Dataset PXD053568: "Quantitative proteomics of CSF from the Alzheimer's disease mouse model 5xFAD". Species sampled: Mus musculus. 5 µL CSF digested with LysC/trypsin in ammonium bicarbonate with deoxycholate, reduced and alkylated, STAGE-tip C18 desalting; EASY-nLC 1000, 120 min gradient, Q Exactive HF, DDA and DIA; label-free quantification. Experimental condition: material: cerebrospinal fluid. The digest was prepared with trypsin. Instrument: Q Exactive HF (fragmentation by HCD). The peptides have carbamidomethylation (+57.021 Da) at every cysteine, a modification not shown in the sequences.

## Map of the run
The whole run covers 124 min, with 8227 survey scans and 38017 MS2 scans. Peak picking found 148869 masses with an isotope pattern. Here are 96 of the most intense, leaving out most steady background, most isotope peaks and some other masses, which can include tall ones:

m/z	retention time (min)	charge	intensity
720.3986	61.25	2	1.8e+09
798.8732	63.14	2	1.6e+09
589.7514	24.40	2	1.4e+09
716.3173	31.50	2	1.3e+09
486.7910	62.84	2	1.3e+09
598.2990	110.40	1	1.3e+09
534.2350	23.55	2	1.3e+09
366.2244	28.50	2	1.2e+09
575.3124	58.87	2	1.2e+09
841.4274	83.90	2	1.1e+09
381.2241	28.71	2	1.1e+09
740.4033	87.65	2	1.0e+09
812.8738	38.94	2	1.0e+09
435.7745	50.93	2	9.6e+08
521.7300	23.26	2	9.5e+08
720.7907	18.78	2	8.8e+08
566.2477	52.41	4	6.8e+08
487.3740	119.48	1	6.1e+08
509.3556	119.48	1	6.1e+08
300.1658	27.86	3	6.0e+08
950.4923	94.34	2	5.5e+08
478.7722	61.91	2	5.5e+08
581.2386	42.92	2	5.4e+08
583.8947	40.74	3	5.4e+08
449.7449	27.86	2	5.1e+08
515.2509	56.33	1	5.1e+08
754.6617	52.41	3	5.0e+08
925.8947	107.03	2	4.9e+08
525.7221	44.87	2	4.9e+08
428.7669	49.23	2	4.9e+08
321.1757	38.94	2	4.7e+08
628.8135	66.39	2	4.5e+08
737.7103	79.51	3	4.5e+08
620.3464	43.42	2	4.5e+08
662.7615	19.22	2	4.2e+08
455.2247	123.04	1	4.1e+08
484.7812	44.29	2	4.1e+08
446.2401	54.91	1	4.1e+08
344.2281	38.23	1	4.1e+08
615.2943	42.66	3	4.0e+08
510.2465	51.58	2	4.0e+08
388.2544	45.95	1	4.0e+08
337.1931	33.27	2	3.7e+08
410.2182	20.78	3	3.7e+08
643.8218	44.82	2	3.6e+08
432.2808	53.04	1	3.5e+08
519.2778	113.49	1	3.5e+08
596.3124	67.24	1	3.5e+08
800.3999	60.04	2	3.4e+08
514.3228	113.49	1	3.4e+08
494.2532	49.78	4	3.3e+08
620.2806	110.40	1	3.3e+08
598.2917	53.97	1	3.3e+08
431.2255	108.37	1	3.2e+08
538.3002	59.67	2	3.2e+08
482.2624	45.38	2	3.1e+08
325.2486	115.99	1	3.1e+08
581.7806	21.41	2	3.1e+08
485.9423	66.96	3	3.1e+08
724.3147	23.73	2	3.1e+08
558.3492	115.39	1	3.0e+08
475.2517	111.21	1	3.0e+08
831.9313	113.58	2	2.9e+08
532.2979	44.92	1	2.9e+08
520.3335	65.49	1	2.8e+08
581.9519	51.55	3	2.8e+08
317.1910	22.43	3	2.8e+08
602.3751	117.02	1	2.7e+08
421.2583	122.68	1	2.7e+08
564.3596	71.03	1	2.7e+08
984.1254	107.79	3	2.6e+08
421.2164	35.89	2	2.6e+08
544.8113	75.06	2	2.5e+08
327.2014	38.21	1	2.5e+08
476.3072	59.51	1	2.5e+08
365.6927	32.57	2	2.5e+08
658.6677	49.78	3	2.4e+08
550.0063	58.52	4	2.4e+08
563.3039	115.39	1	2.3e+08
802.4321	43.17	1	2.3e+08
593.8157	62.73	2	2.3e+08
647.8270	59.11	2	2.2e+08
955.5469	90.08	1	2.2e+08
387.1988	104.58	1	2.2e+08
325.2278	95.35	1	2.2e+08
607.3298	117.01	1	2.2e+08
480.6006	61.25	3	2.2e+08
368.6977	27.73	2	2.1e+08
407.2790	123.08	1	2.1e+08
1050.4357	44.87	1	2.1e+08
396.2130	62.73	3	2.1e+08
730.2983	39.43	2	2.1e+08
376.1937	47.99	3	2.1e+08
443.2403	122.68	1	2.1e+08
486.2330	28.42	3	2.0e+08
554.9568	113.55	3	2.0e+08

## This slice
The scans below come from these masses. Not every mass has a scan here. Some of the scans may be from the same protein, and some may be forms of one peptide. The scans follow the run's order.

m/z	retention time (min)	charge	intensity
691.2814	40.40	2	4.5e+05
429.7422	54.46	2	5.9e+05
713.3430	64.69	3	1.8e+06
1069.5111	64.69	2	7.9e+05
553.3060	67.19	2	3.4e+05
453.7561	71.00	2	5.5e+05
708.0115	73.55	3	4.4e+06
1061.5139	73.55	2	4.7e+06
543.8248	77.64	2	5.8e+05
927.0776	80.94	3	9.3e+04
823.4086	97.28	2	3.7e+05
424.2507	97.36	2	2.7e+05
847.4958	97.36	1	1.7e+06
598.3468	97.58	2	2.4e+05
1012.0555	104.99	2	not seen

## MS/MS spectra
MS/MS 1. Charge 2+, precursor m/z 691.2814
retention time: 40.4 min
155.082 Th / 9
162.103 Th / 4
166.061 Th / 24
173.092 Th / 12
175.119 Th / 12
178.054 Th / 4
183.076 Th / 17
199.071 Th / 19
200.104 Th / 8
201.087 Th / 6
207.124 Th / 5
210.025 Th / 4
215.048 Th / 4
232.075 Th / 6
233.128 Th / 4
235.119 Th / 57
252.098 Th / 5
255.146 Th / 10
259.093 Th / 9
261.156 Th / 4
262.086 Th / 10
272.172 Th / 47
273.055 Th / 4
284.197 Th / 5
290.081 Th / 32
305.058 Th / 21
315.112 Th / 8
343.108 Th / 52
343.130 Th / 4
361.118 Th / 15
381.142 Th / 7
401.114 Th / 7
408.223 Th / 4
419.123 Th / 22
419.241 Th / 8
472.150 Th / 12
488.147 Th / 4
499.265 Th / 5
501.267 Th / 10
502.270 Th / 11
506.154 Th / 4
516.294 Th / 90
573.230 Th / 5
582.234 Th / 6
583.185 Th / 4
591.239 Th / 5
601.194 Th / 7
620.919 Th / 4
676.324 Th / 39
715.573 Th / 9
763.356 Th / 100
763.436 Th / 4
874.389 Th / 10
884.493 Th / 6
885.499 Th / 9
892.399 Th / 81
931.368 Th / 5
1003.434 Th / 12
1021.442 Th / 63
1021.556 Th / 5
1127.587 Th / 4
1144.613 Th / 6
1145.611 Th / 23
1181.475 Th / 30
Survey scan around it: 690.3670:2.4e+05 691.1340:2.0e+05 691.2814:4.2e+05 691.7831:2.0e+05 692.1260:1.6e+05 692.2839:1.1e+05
Proposed sequence: EACEESCPFPR
Probability: 99%
Protein: WAP, Kazal, immunoglobulin, Kunitz and NTR domain-containing protein 2 (Wfikkn2, Q7TQN3)
What each peak is:
155.082 Th / 9 [none]
162.103 Th / 4 [none]
166.061 Th / 24 [none]
173.092 Th / 12 [a2]
175.119 Th / 12 [y1]
178.054 Th / 4 [none]
183.076 Th / 17 [b2-H2O]
199.071 Th / 19 [none]
200.104 Th / 8 [none]
201.087 Th / 6 [b2]
207.124 Th / 5 [none]
210.025 Th / 4 [none]
215.048 Th / 4 [none]
232.075 Th / 6 [internal AC]
233.128 Th / 4 [none]
235.119 Th / 57 [none]
252.098 Th / 5 [none]
255.146 Th / 10 [y2-NH3]
259.093 Th / 9 [internal EE]
261.156 Th / 4 [none]
262.086 Th / 10 [internal CE-CO]
272.172 Th / 47 [y2]
273.055 Th / 4 [none]
284.197 Th / 5 [none]
290.081 Th / 32 [internal CE]
305.058 Th / 21 [none]
315.112 Th / 8 [none]
343.108 Th / 52 [b3-H2O]
343.130 Th / 4 [none]
361.118 Th / 15 [b3]
381.142 Th / 7 [none]
401.114 Th / 7 [internal CEE-H2O]
408.223 Th / 4 [none]
419.123 Th / 22 [internal CEE]
419.241 Th / 8 [y3]
472.150 Th / 12 [b4-H2O]
488.147 Th / 4 [none]
499.265 Th / 5 [y4-NH3]
501.267 Th / 10 [none]
502.270 Th / 11 [none]
506.154 Th / 4 [internal CEES]
516.294 Th / 90 [y4]
573.230 Th / 5 [none]
582.234 Th / 6 [y9-H2O++]
583.185 Th / 4 [none]
591.239 Th / 5 [y9++]
601.194 Th / 7 [b5-H2O]
620.919 Th / 4 [none]
676.324 Th / 39 [y5]
715.573 Th / 9 [none]
763.356 Th / 100 [y6]
763.436 Th / 4 [none]
874.389 Th / 10 [y7-H2O]
884.493 Th / 6 [none]
885.499 Th / 9 [none]
892.399 Th / 81 [y7]
931.368 Th / 5 [none]
1003.434 Th / 12 [y8-H2O]
1021.442 Th / 63 [y8]
1021.556 Th / 5 [none]
1127.587 Th / 4 [none]
1144.613 Th / 6 [none]
1145.611 Th / 23 [none]
1181.475 Th / 30 [y9]

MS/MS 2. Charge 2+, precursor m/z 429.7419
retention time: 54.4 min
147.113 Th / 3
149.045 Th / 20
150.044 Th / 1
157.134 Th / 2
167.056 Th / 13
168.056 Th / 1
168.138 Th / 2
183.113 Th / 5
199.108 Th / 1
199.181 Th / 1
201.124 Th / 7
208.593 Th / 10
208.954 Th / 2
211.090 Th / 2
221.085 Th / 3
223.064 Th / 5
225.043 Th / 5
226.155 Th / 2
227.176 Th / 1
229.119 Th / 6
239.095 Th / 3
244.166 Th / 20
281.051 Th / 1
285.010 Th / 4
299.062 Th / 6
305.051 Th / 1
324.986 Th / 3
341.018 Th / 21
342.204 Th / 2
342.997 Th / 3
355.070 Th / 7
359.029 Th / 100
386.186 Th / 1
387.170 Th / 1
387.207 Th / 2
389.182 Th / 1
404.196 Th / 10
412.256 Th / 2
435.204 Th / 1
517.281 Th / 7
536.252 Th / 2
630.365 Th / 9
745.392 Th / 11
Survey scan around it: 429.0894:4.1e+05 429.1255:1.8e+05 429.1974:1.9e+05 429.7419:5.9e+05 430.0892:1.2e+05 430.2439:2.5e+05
Proposed sequence: LDIICPK
Probability: 99%
Protein: Ephrin-B2 (Efnb2, P52800)
What each peak is:
147.113 Th / 3 [y1]
149.045 Th / 20 [none]
150.044 Th / 1 [none]
157.134 Th / 2 [none]
167.056 Th / 13 [none]
168.056 Th / 1 [none]
168.138 Th / 2 [none]
183.113 Th / 5 [none]
199.108 Th / 1 [none]
199.181 Th / 1 [none]
201.124 Th / 7 [a2]
208.593 Th / 10 [none]
208.954 Th / 2 [none]
211.090 Th / 2 [none]
221.085 Th / 3 [none]
223.064 Th / 5 [none]
225.043 Th / 5 [none]
226.155 Th / 2 [y2-H2O]
227.176 Th / 1 [none]
229.119 Th / 6 [b2]
239.095 Th / 3 [none]
244.166 Th / 20 [y2]
281.051 Th / 1 [none]
285.010 Th / 4 [none]
299.062 Th / 6 [none]
305.051 Th / 1 [none]
324.986 Th / 3 [none]
341.018 Th / 21 [none]
342.204 Th / 2 [b3]
342.997 Th / 3 [none]
355.070 Th / 7 [none]
359.029 Th / 100 [none]
386.186 Th / 1 [y3-H2O]
387.170 Th / 1 [y3-NH3]
387.207 Th / 2 [internal IIC]
389.182 Th / 1 [none]
404.196 Th / 10 [y3]
412.256 Th / 2 [none]
435.204 Th / 1 [none]
517.281 Th / 7 [y4]
536.252 Th / 2 [none]
630.365 Th / 9 [y5]
745.392 Th / 11 [y6]

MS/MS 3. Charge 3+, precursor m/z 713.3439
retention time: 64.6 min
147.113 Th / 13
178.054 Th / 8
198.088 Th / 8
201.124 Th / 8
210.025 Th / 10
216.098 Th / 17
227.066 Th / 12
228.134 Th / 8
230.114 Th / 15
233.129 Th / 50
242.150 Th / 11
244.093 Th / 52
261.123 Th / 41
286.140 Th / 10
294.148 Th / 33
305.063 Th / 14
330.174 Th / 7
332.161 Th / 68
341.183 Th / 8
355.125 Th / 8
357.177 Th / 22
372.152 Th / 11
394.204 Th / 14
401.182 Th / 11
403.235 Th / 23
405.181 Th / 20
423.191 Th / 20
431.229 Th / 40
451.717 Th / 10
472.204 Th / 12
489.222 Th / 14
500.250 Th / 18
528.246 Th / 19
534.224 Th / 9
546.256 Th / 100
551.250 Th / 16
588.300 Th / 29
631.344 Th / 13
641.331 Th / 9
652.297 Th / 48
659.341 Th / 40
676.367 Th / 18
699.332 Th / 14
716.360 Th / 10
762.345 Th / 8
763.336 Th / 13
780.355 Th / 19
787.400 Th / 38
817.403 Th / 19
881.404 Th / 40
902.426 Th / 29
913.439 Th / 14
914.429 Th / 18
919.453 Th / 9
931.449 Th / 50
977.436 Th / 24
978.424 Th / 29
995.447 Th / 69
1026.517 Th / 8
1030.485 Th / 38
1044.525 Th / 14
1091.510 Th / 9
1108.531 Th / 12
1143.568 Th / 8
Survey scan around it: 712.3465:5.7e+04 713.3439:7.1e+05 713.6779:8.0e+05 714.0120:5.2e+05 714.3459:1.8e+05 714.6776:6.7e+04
Proposed sequence: PYAVDLQDQINTQTQEM(ox)K
Probability: 99%
Protein: Apolipoprotein A-IV (Apoa4, P06728)
What each peak is:
147.113 Th / 13 [y1]
178.054 Th / 8 [none]
198.088 Th / 8 [internal NT-H2O]
201.124 Th / 8 [none]
210.025 Th / 10 [none]
216.098 Th / 17 [internal NT]
227.066 Th / 12 [none]
228.134 Th / 8 [internal IN]
230.114 Th / 15 [internal TQ]
233.129 Th / 50 [a2]
242.150 Th / 11 [internal LQ]
244.093 Th / 52 [internal QD]
261.123 Th / 41 [b2]
286.140 Th / 10 [internal AVD]
294.148 Th / 33 [y2]
305.063 Th / 14 [none]
330.174 Th / 7 [none]
332.161 Th / 68 [b3]
341.183 Th / 8 [none]
355.125 Th / 8 [none]
357.177 Th / 22 [internal DLQ]
372.152 Th / 11 [internal QDQ]
394.204 Th / 14 [none]
401.182 Th / 11 [none]
403.235 Th / 23 [a4]
405.181 Th / 20 [y3-H2O]
423.191 Th / 20 [y3]
431.229 Th / 40 [b4]
451.717 Th / 10 [none]
472.204 Th / 12 [internal DLQD]
489.222 Th / 14 [y8-H2O++]
500.250 Th / 18 [none]
528.246 Th / 19 [b5-H2O]
534.224 Th / 9 [y4-NH3]
546.256 Th / 100 [b5]
551.250 Th / 16 [y4]
588.300 Th / 29 [y5-CH4SO]
631.344 Th / 13 [a6]
641.331 Th / 9 [b6-H2O]
652.297 Th / 48 [y5]
659.341 Th / 40 [b6]
676.367 Th / 18 [none]
699.332 Th / 14 [none]
716.360 Th / 10 [y6-CH4SO]
762.345 Th / 8 [y6-H2O]
763.336 Th / 13 [y6-NH3]
780.355 Th / 19 [y6]
787.400 Th / 38 [b7]
817.403 Th / 19 [y7-CH4SO]
881.404 Th / 40 [y7]
902.426 Th / 29 [b8]
913.439 Th / 14 [none]
914.429 Th / 18 [none]
919.453 Th / 9 [none]
931.449 Th / 50 [y8-CH4SO]
977.436 Th / 24 [y8-H2O]
978.424 Th / 29 [y8-NH3]
995.447 Th / 69 [y8]
1026.517 Th / 8 [none]
1030.485 Th / 38 [b9]
1044.525 Th / 14 [none]
1091.510 Th / 9 [y9-NH3]
1108.531 Th / 12 [y9]
1143.568 Th / 8 [b10]

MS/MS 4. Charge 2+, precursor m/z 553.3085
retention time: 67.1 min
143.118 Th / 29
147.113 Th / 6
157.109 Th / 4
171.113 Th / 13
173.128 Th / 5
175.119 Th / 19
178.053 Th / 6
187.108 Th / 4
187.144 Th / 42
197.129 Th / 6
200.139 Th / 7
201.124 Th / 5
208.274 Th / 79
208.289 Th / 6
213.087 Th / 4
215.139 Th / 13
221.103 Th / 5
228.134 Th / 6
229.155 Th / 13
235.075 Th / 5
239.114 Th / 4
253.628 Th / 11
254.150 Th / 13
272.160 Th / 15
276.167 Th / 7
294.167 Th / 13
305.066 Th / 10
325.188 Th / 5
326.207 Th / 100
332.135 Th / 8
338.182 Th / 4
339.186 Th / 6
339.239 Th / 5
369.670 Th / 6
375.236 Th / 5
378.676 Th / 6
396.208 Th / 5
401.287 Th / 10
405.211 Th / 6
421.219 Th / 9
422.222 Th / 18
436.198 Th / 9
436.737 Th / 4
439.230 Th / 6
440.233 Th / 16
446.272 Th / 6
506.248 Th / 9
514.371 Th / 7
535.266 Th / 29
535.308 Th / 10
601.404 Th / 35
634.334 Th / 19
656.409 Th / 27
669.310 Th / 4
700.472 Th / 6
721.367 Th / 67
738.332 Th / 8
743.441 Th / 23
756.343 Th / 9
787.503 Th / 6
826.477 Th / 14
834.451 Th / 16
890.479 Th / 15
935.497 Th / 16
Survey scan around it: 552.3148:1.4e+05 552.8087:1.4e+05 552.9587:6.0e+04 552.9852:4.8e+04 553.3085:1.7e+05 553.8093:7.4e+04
Proposed sequence: GITLSVVTCR
Probability: 99%
Protein: WAP, Kazal, immunoglobulin, Kunitz and NTR domain-containing protein 2 (Wfikkn2, Q7TQN3)
What each peak is:
143.118 Th / 29 [a2]
147.113 Th / 6 [none]
157.109 Th / 4 [y1-H2O]
171.113 Th / 13 [b2]
173.128 Th / 5 [none]
175.119 Th / 19 [y1]
178.053 Th / 6 [none]
187.108 Th / 4 [none]
187.144 Th / 42 [none]
197.129 Th / 6 [none]
200.139 Th / 7 [none]
201.124 Th / 5 [none]
208.274 Th / 79 [none]
208.289 Th / 6 [none]
213.087 Th / 4 [none]
215.139 Th / 13 [none]
221.103 Th / 5 [none]
228.134 Th / 6 [none]
229.155 Th / 13 [none]
235.075 Th / 5 [none]
239.114 Th / 4 [none]
253.628 Th / 11 [none]
254.150 Th / 13 [b3-H2O]
272.160 Th / 15 [b3]
276.167 Th / 7 [none]
294.167 Th / 13 [none]
305.066 Th / 10 [none]
325.188 Th / 5 [none]
326.207 Th / 100 [none]
332.135 Th / 8 [none]
338.182 Th / 4 [none]
339.186 Th / 6 [none]
339.239 Th / 5 [none]
369.670 Th / 6 [none]
375.236 Th / 5 [none]
378.676 Th / 6 [none]
396.208 Th / 5 [none]
401.287 Th / 10 [none]
405.211 Th / 6 [none]
421.219 Th / 9 [none]
422.222 Th / 18 [none]
436.198 Th / 9 [y3]
436.737 Th / 4 [none]
439.230 Th / 6 [none]
440.233 Th / 16 [none]
446.272 Th / 6 [none]
506.248 Th / 9 [none]
514.371 Th / 7 [none]
535.266 Th / 29 [y4]
535.308 Th / 10 [none]
601.404 Th / 35 [none]
634.334 Th / 19 [y5]
656.409 Th / 27 [none]
669.310 Th / 4 [none]
700.472 Th / 6 [none]
721.367 Th / 67 [y6]
738.332 Th / 8 [none]
743.441 Th / 23 [none]
756.343 Th / 9 [none]
787.503 Th / 6 [none]
826.477 Th / 14 [none]
834.451 Th / 16 [y7]
890.479 Th / 15 [none]
935.497 Th / 16 [y8]

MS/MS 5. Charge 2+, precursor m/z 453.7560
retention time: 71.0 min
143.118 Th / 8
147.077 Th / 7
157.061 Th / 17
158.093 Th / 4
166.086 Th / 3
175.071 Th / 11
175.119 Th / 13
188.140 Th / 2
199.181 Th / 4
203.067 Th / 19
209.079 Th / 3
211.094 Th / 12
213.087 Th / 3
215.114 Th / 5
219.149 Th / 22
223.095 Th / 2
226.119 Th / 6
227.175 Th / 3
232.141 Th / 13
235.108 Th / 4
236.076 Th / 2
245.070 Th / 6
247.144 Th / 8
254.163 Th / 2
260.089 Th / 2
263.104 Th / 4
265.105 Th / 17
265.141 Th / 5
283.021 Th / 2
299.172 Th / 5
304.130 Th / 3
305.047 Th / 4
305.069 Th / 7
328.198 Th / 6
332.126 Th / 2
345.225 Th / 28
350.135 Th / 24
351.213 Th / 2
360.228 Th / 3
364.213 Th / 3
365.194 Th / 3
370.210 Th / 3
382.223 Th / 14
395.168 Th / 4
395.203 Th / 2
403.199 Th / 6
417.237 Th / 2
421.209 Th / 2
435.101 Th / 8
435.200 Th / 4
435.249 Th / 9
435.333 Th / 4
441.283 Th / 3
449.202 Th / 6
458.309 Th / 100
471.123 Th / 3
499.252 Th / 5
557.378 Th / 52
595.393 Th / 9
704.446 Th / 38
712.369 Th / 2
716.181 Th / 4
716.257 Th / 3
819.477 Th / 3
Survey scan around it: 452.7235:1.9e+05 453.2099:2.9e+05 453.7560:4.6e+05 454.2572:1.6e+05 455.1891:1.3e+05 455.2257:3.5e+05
Proposed sequence: SDFVILGR
Probability: 99%
Protein: WAP, Kazal, immunoglobulin, Kunitz and NTR domain-containing protein 2 (Wfikkn2, Q7TQN3)
What each peak is:
143.118 Th / 8 [none]
147.077 Th / 7 [none]
157.061 Th / 17 [none]
158.093 Th / 4 [y1-NH3]
166.086 Th / 3 [none]
175.071 Th / 11 [a2]
175.119 Th / 13 [y1]
188.140 Th / 2 [none]
199.181 Th / 4 [internal IL-CO]
203.067 Th / 19 [b2]
209.079 Th / 3 [none]
211.094 Th / 12 [none]
213.087 Th / 3 [none]
215.114 Th / 5 [y2-NH3]
219.149 Th / 22 [internal FV-CO]
223.095 Th / 2 [none]
226.119 Th / 6 [none]
227.175 Th / 3 [internal IL]
232.141 Th / 13 [y2]
235.108 Th / 4 [internal DF-CO]
236.076 Th / 2 [none]
245.070 Th / 6 [none]
247.144 Th / 8 [internal FV]
254.163 Th / 2 [none]
260.089 Th / 2 [none]
263.104 Th / 4 [internal DF]
265.105 Th / 17 [none]
265.141 Th / 5 [none]
283.021 Th / 2 [none]
299.172 Th / 5 [none]
304.130 Th / 3 [none]
305.047 Th / 4 [none]
305.069 Th / 7 [none]
328.198 Th / 6 [y3-NH3]
332.126 Th / 2 [b3-H2O]
345.225 Th / 28 [y3]
350.135 Th / 24 [b3]
351.213 Th / 2 [none]
360.228 Th / 3 [internal FVI]
364.213 Th / 3 [none]
365.194 Th / 3 [none]
370.210 Th / 3 [none]
382.223 Th / 14 [none]
395.168 Th / 4 [none]
395.203 Th / 2 [none]
403.199 Th / 6 [none]
417.237 Th / 2 [none]
421.209 Th / 2 [a4]
435.101 Th / 8 [none]
435.200 Th / 4 [none]
435.249 Th / 9 [none]
435.333 Th / 4 [none]
441.283 Th / 3 [y4-NH3]
449.202 Th / 6 [b4]
458.309 Th / 100 [y4]
471.123 Th / 3 [none]
499.252 Th / 5 [none]
557.378 Th / 52 [y5]
595.393 Th / 9 [none]
704.446 Th / 38 [y6]
712.369 Th / 2 [none]
716.181 Th / 4 [none]
716.257 Th / 3 [none]
819.477 Th / 3 [y7]

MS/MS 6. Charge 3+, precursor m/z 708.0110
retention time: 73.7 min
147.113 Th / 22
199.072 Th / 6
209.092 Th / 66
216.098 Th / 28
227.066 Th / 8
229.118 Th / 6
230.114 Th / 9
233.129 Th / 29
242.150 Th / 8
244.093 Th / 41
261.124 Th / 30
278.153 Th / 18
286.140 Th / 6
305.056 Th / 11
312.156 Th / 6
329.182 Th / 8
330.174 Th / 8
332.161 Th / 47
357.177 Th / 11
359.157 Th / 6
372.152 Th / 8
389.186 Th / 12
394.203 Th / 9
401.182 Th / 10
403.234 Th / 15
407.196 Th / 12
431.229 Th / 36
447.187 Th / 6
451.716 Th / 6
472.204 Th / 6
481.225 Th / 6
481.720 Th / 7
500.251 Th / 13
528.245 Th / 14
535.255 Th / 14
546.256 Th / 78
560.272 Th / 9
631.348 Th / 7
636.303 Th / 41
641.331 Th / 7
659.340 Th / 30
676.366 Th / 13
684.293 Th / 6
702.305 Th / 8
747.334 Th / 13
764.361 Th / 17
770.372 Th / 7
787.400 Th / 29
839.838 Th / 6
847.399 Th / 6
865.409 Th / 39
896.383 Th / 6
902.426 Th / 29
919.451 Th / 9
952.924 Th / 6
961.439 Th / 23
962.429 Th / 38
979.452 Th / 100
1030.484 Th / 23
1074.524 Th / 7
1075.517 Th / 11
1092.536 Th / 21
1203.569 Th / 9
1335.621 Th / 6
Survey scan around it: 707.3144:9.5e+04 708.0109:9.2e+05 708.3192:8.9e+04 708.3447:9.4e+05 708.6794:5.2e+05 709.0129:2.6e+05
Relative to scan 3, the neutral mass is about 16.00 Da lighter. Shared peaks include scan 3's b3, b4, b5, b6, b7, b8, b9 and y1. Shifted by that mass: that scan's y2 to 278.153, y3 to 407.196, y4 to 535.255, y5 to 636.303, y6 to 764.361.
Proposed sequence: PYAVDLQDQINTQTQEMK
Probability: 99%
Protein: Apolipoprotein A-IV (Apoa4, P06728)
What each peak is:
147.113 Th / 22 [y1]
199.072 Th / 6 [none]
209.092 Th / 66 [none]
216.098 Th / 28 [internal NT]
227.066 Th / 8 [none]
229.118 Th / 6 [internal DL]
230.114 Th / 9 [internal TQ]
233.129 Th / 29 [a2]
242.150 Th / 8 [internal LQ]
244.093 Th / 41 [internal QD]
261.124 Th / 30 [b2]
278.153 Th / 18 [y2]
286.140 Th / 6 [internal AVD]
305.056 Th / 11 [none]
312.156 Th / 6 [none]
329.182 Th / 8 [internal INT]
330.174 Th / 8 [none]
332.161 Th / 47 [b3]
357.177 Th / 11 [internal DLQ]
359.157 Th / 6 [internal TQE]
372.152 Th / 8 [internal QDQ]
389.186 Th / 12 [y3-H2O]
394.203 Th / 9 [none]
401.182 Th / 10 [none]
403.234 Th / 15 [a4]
407.196 Th / 12 [y3]
431.229 Th / 36 [b4]
447.187 Th / 6 [none]
451.716 Th / 6 [none]
472.204 Th / 6 [internal DLQD]
481.225 Th / 6 [y8-H2O++]
481.720 Th / 7 [y8-NH3++]
500.251 Th / 13 [none]
528.245 Th / 14 [b5-H2O]
535.255 Th / 14 [y4]
546.256 Th / 78 [b5]
560.272 Th / 9 [none]
631.348 Th / 7 [a6]
636.303 Th / 41 [y5]
641.331 Th / 7 [b6-H2O]
659.340 Th / 30 [b6]
676.366 Th / 13 [none]
684.293 Th / 6 [none]
702.305 Th / 8 [none]
747.334 Th / 13 [y6-NH3]
764.361 Th / 17 [y6]
770.372 Th / 7 [b7-NH3]
787.400 Th / 29 [b7]
839.838 Th / 6 [none]
847.399 Th / 6 [y7-H2O]
865.409 Th / 39 [y7]
896.383 Th / 6 [none]
902.426 Th / 29 [b8]
919.451 Th / 9 [none]
952.924 Th / 6 [none]
961.439 Th / 23 [y8-H2O]
962.429 Th / 38 [y8-NH3]
979.452 Th / 100 [y8]
1030.484 Th / 23 [b9]
1074.524 Th / 7 [y9-H2O]
1075.517 Th / 11 [y9-NH3]
1092.536 Th / 21 [y9]
1203.569 Th / 9 [y10-NH3]
1335.621 Th / 6 [y11]

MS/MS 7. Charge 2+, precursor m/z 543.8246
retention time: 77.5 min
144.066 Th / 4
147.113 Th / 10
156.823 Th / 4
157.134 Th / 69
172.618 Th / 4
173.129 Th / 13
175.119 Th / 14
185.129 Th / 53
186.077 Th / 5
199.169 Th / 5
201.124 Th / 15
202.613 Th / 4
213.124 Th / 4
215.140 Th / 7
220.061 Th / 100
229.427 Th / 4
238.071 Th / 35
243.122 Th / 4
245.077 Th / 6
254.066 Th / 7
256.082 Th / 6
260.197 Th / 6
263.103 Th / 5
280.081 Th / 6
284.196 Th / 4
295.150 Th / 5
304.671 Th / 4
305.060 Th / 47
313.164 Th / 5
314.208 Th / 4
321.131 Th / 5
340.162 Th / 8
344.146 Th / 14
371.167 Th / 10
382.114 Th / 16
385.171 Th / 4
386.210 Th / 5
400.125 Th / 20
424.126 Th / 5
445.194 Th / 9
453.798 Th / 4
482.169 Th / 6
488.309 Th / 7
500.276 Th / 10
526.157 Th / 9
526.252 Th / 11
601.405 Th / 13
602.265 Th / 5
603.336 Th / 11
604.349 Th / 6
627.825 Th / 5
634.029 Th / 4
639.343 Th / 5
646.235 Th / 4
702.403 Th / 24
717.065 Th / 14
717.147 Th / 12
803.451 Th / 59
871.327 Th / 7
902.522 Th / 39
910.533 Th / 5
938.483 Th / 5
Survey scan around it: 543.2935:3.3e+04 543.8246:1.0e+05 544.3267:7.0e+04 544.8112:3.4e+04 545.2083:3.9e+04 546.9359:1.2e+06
Proposed sequence: ALVTVDEVLK
Probability: 99%
Protein: WAP, Kazal, immunoglobulin, Kunitz and NTR domain-containing protein 2 (Wfikkn2, Q7TQN3)
What each peak is:
144.066 Th / 4 [none]
147.113 Th / 10 [y1]
156.823 Th / 4 [none]
157.134 Th / 69 [a2]
172.618 Th / 4 [none]
173.129 Th / 13 [none]
175.119 Th / 14 [none]
185.129 Th / 53 [b2]
186.077 Th / 5 [none]
199.169 Th / 5 [none]
201.124 Th / 15 [none]
202.613 Th / 4 [none]
213.124 Th / 4 [none]
215.140 Th / 7 [none]
220.061 Th / 100 [none]
229.427 Th / 4 [none]
238.071 Th / 35 [none]
243.122 Th / 4 [none]
245.077 Th / 6 [none]
254.066 Th / 7 [none]
256.082 Th / 6 [none]
260.197 Th / 6 [y2]
263.103 Th / 5 [none]
280.081 Th / 6 [none]
284.196 Th / 4 [b3]
295.150 Th / 5 [none]
304.671 Th / 4 [none]
305.060 Th / 47 [none]
313.164 Th / 5 [none]
314.208 Th / 4 [internal LVT]
321.131 Th / 5 [none]
340.162 Th / 8 [none]
344.146 Th / 14 [internal VDE]
371.167 Th / 10 [none]
382.114 Th / 16 [none]
385.171 Th / 4 [none]
386.210 Th / 5 [none]
400.125 Th / 20 [none]
424.126 Th / 5 [none]
445.194 Th / 9 [internal TVDE]
453.798 Th / 4 [none]
482.169 Th / 6 [none]
488.309 Th / 7 [y4]
500.276 Th / 10 [none]
526.157 Th / 9 [none]
526.252 Th / 11 [none]
601.405 Th / 13 [none]
602.265 Th / 5 [none]
603.336 Th / 11 [y5]
604.349 Th / 6 [none]
627.825 Th / 5 [none]
634.029 Th / 4 [none]
639.343 Th / 5 [none]
646.235 Th / 4 [none]
702.403 Th / 24 [y6]
717.065 Th / 14 [none]
717.147 Th / 12 [none]
803.451 Th / 59 [y7]
871.327 Th / 7 [none]
902.522 Th / 39 [y8]
910.533 Th / 5 [none]
938.483 Th / 5 [none]

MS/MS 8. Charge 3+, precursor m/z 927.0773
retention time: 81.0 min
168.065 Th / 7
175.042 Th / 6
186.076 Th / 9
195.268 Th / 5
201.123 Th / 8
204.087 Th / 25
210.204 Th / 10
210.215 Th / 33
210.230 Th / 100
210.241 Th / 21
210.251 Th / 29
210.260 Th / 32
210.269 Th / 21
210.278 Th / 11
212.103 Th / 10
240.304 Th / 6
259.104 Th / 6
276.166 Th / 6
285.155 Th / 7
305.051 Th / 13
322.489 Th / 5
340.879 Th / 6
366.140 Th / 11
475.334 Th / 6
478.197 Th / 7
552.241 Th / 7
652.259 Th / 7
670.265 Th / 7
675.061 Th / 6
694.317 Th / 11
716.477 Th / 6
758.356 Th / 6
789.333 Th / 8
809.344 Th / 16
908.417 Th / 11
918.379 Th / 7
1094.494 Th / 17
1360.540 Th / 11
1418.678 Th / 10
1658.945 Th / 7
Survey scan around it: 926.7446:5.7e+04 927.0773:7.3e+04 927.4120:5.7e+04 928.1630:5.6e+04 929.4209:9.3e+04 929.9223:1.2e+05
Proposed sequence: YSHAGICPNDMNPNLWVDAQSTCK picked at isotope +1
Probability: 90%
Protein: WAP, Kazal, immunoglobulin, Kunitz and NTR domain-containing protein 2 (Wfikkn2, Q7TQN3)
What each peak is:
168.065 Th / 7 [none]
175.042 Th / 6 [none]
186.076 Th / 9 [none]
195.268 Th / 5 [none]
201.123 Th / 8 [none]
204.087 Th / 25 [none]
210.204 Th / 10 [none]
210.215 Th / 33 [none]
210.230 Th / 100 [none]
210.241 Th / 21 [none]
210.251 Th / 29 [none]
210.260 Th / 32 [none]
210.269 Th / 21 [none]
210.278 Th / 11 [none]
212.103 Th / 10 [none]
240.304 Th / 6 [none]
259.104 Th / 6 [none]
276.166 Th / 6 [none]
285.155 Th / 7 [none]
305.051 Th / 13 [none]
322.489 Th / 5 [none]
340.879 Th / 6 [none]
366.140 Th / 11 [none]
475.334 Th / 6 [none]
478.197 Th / 7 [y4-NH3]
552.241 Th / 7 [none]
652.259 Th / 7 [none]
670.265 Th / 7 [none]
675.061 Th / 6 [none]
694.317 Th / 11 [y6]
716.477 Th / 6 [none]
758.356 Th / 6 [y13-NH3++]
789.333 Th / 8 [b7]
809.344 Th / 16 [y7]
908.417 Th / 11 [y8]
918.379 Th / 7 [none]
1094.494 Th / 17 [y9]
1360.540 Th / 11 [b12]
1418.678 Th / 10 [y12]
1658.945 Th / 7 [none]

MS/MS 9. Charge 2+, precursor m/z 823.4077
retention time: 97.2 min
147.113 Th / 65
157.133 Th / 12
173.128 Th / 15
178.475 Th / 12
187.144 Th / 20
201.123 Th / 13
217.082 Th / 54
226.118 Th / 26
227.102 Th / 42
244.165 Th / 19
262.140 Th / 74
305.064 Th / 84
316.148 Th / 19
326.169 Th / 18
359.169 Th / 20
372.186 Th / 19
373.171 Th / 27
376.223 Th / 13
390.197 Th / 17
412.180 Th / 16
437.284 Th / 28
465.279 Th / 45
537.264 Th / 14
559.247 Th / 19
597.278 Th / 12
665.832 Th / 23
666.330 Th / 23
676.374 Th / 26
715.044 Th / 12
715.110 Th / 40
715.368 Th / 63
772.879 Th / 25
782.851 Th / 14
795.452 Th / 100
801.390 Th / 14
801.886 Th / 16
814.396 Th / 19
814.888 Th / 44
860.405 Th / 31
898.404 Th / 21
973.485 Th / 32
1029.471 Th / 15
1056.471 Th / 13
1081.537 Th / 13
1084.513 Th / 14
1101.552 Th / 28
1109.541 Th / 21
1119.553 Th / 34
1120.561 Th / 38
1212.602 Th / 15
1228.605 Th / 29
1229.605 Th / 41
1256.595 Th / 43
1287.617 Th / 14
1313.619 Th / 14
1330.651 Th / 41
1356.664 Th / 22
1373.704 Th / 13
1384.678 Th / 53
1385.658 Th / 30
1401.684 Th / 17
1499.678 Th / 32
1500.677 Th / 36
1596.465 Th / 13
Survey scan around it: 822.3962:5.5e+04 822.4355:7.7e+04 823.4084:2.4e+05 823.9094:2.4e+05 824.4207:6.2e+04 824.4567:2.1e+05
Proposed sequence: unknown

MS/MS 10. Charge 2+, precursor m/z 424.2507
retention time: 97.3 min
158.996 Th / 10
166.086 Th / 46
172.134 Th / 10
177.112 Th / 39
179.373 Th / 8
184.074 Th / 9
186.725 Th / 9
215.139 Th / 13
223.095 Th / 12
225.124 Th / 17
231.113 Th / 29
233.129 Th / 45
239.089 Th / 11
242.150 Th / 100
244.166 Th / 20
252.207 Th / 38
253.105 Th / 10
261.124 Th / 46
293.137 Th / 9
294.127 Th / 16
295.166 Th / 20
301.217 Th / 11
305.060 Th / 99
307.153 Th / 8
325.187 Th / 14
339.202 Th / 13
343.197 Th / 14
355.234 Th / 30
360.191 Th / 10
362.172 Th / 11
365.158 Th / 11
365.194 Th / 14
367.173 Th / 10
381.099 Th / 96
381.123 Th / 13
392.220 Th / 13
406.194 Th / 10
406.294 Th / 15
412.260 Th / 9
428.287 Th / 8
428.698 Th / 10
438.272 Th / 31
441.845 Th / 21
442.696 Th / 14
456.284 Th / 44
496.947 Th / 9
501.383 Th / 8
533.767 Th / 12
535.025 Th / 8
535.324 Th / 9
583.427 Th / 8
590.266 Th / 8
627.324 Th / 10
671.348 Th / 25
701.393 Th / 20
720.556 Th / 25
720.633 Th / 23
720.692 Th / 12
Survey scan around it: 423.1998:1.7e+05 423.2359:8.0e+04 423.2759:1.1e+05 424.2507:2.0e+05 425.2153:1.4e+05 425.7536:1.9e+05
Proposed sequence: LQLTPYI
Probability: 85%
Protein: Apolipoprotein A-IV (Apoa4, P06728)
What each peak is:
158.996 Th / 10 [none]
166.086 Th / 46 [none]
172.134 Th / 10 [none]
177.112 Th / 39 [none]
179.373 Th / 8 [none]
184.074 Th / 9 [none]
186.725 Th / 9 [none]
215.139 Th / 13 [none]
223.095 Th / 12 [none]
225.124 Th / 17 [b2-NH3]
231.113 Th / 29 [none]
233.129 Th / 45 [none]
239.089 Th / 11 [none]
242.150 Th / 100 [b2]
244.166 Th / 20 [none]
252.207 Th / 38 [none]
253.105 Th / 10 [none]
261.124 Th / 46 [none]
293.137 Th / 9 [none]
294.127 Th / 16 [none]
295.166 Th / 20 [y2]
301.217 Th / 11 [none]
305.060 Th / 99 [none]
307.153 Th / 8 [none]
325.187 Th / 14 [internal QLT-H2O]
339.202 Th / 13 [none]
343.197 Th / 14 [internal QLT]
355.234 Th / 30 [b3]
360.191 Th / 10 [none]
362.172 Th / 11 [internal TPY]
365.158 Th / 11 [none]
365.194 Th / 14 [none]
367.173 Th / 10 [none]
381.099 Th / 96 [none]
381.123 Th / 13 [none]
392.220 Th / 13 [y3]
406.194 Th / 10 [none]
406.294 Th / 15 [none]
412.260 Th / 9 [none]
428.287 Th / 8 [a4]
428.698 Th / 10 [none]
438.272 Th / 31 [b4-H2O]
441.845 Th / 21 [none]
442.696 Th / 14 [none]
456.284 Th / 44 [b4]
496.947 Th / 9 [none]
501.383 Th / 8 [none]
533.767 Th / 12 [none]
535.025 Th / 8 [none]
535.324 Th / 9 [b5-H2O]
583.427 Th / 8 [none]
590.266 Th / 8 [none]
627.324 Th / 10 [none]
671.348 Th / 25 [none]
701.393 Th / 20 [none]
720.556 Th / 25 [none]
720.633 Th / 23 [none]
720.692 Th / 12 [none]

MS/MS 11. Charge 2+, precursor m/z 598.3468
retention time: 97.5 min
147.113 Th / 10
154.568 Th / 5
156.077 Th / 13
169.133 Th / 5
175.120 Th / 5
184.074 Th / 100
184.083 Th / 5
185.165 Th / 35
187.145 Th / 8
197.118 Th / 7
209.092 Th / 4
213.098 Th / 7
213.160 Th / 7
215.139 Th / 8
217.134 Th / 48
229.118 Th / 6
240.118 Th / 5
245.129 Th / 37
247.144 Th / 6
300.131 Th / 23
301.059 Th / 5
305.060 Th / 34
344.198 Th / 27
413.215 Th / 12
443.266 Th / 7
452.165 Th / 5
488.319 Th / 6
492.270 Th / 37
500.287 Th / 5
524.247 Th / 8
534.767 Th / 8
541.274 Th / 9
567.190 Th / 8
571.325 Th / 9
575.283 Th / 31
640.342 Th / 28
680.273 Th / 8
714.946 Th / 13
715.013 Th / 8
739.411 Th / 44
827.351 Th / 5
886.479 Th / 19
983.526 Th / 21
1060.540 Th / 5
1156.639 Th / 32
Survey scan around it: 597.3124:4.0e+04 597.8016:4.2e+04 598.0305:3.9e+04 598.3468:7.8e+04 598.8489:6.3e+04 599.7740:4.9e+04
Proposed sequence: LVPFVVQLSGH
Probability: 99%
Protein: Apolipoprotein A-IV (Apoa4, P06728)
What each peak is:
147.113 Th / 10 [none]
154.568 Th / 5 [none]
156.077 Th / 13 [y1]
169.133 Th / 5 [none]
175.120 Th / 5 [none]
184.074 Th / 100 [none]
184.083 Th / 5 [none]
185.165 Th / 35 [a2]
187.145 Th / 8 [none]
197.118 Th / 7 [none]
209.092 Th / 4 [none]
213.098 Th / 7 [y2]
213.160 Th / 7 [b2]
215.139 Th / 8 [none]
217.134 Th / 48 [none]
229.118 Th / 6 [none]
240.118 Th / 5 [none]
245.129 Th / 37 [none]
247.144 Th / 6 [none]
300.131 Th / 23 [y3]
301.059 Th / 5 [none]
305.060 Th / 34 [none]
344.198 Th / 27 [internal VPF]
413.215 Th / 12 [y4]
443.266 Th / 7 [internal VPFV]
452.165 Th / 5 [none]
488.319 Th / 6 [none]
492.270 Th / 37 [y9++]
500.287 Th / 5 [none]
524.247 Th / 8 [y5-NH3]
534.767 Th / 8 [none]
541.274 Th / 9 [y5]
567.190 Th / 8 [none]
571.325 Th / 9 [internal PFVVQ]
575.283 Th / 31 [none]
640.342 Th / 28 [y6]
680.273 Th / 8 [none]
714.946 Th / 13 [none]
715.013 Th / 8 [none]
739.411 Th / 44 [y7]
827.351 Th / 5 [none]
886.479 Th / 19 [y8]
983.526 Th / 21 [y9]
1060.540 Th / 5 [none]
1156.639 Th / 32 [none]

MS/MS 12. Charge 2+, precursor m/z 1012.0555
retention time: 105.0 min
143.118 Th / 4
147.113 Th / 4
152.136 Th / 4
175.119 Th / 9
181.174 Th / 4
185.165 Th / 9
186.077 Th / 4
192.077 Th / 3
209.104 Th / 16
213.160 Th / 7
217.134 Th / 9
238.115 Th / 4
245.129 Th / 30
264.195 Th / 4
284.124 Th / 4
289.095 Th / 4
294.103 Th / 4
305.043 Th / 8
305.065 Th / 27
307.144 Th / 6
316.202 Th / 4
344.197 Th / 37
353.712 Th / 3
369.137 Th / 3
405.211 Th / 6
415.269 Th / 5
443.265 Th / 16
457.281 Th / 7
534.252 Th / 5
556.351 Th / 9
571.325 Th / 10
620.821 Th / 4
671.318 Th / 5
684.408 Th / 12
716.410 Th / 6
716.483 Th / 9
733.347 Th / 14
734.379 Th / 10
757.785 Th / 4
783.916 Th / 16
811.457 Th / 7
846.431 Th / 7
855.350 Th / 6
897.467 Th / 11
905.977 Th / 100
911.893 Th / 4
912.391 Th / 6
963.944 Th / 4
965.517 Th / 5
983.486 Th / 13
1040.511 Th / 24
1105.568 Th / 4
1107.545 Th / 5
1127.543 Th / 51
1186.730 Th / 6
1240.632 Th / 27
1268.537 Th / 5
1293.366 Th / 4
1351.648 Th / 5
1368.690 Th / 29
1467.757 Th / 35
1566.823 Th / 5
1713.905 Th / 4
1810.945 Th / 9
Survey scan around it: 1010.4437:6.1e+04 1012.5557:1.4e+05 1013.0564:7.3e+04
Against scan 11, the neutral mass is about 827.42 Da heavier. Recurring here: that scan's b2. Moved by the same mass: that scan's y1 to 983.486 (y8 here), y2 to 1040.511 (y9 here), y3 to 1127.543 (y10 here), y4 to 1240.632 (y11 here), y5 to 1368.690 (y12 here).
Proposed sequence: LVPFVVQLSGHLAQETER
Probability: 99%
Protein: Apolipoprotein A-IV (Apoa4, P06728)
What each peak is:
143.118 Th / 4 [none]
147.113 Th / 4 [none]
152.136 Th / 4 [none]
175.119 Th / 9 [y1]
181.174 Th / 4 [none]
185.165 Th / 9 [a2]
186.077 Th / 4 [none]
192.077 Th / 3 [none]
209.104 Th / 16 [none]
213.160 Th / 7 [b2]
217.134 Th / 9 [internal PF-CO]
238.115 Th / 4 [none]
245.129 Th / 30 [internal PF]
264.195 Th / 4 [none]
284.124 Th / 4 [none]
289.095 Th / 4 [none]
294.103 Th / 4 [none]
305.043 Th / 8 [none]
305.065 Th / 27 [none]
307.144 Th / 6 [none]
316.202 Th / 4 [none]
344.197 Th / 37 [internal VPF]
353.712 Th / 3 [none]
369.137 Th / 3 [none]
405.211 Th / 6 [y3]
415.269 Th / 5 [none]
443.265 Th / 16 [internal VPFV]
457.281 Th / 7 [b4]
534.252 Th / 5 [y4]
556.351 Th / 9 [b5]
571.325 Th / 10 [internal PFVVQ]
620.821 Th / 4 [y11++]
671.318 Th / 5 [none]
684.408 Th / 12 [internal PFVVQL]
716.410 Th / 6 [none]
716.483 Th / 9 [none]
733.347 Th / 14 [y6]
734.379 Th / 10 [y13++]
757.785 Th / 4 [none]
783.916 Th / 16 [y14++]
811.457 Th / 7 [none]
846.431 Th / 7 [y7]
855.350 Th / 6 [none]
897.467 Th / 11 [y16-NH3++]
905.977 Th / 100 [y16++]
911.893 Th / 4 [none]
912.391 Th / 6 [none]
963.944 Th / 4 [none]
965.517 Th / 5 [none]
983.486 Th / 13 [y8]
1040.511 Th / 24 [y9]
1105.568 Th / 4 [none]
1107.545 Th / 5 [none]
1127.543 Th / 51 [y10]
1186.730 Th / 6 [none]
1240.632 Th / 27 [y11]
1268.537 Th / 5 [none]
1293.366 Th / 4 [none]
1351.648 Th / 5 [none]
1368.690 Th / 29 [y12]
1467.757 Th / 35 [y13]
1566.823 Th / 5 [y14]
1713.905 Th / 4 [y15]
1810.945 Th / 9 [y16]

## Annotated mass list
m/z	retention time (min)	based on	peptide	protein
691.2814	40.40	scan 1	EACEESCPFPR	Wfikkn2
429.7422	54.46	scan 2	LDIICPK	Efnb2
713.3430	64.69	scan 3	PYAVDLQDQINTQTQEM(ox)K	Apoa4
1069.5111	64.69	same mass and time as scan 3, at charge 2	PYAVDLQDQINTQTQEM(ox)K	Apoa4
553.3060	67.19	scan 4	GITLSVVTCR	Wfikkn2
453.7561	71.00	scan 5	SDFVILGR	Wfikkn2
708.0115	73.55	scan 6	PYAVDLQDQINTQTQEMK	Apoa4
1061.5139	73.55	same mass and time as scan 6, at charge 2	PYAVDLQDQINTQTQEMK	Apoa4
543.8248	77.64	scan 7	ALVTVDEVLK	Wfikkn2
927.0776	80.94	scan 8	YSHAGICPNDMNPNLWVDAQSTCK picked at isotope +1	Wfikkn2
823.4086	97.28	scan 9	unknown	-
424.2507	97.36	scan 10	LQLTPYI	Apoa4
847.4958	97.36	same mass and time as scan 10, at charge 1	LQLTPYI	Apoa4
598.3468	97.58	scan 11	LVPFVVQLSGH	Apoa4
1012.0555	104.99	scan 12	LVPFVVQLSGHLAQETER	Apoa4

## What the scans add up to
- Scans 1, 4, 5, 7 and 8: 5 peptides of WAP, Kazal, immunoglobulin, Kunitz and NTR domain-containing protein 2 (Wfikkn2, Q7TQN3). These scans cover residues 35-58, 162-171, 425-435, 456-463 and 476-485 of its 571 residues.
- Scans 3, 6, 10, 11 and 12: 4 peptides of Apolipoprotein A-IV (Apoa4, P06728). These scans cover residues 80-97 and 137-161 of its 395 residues.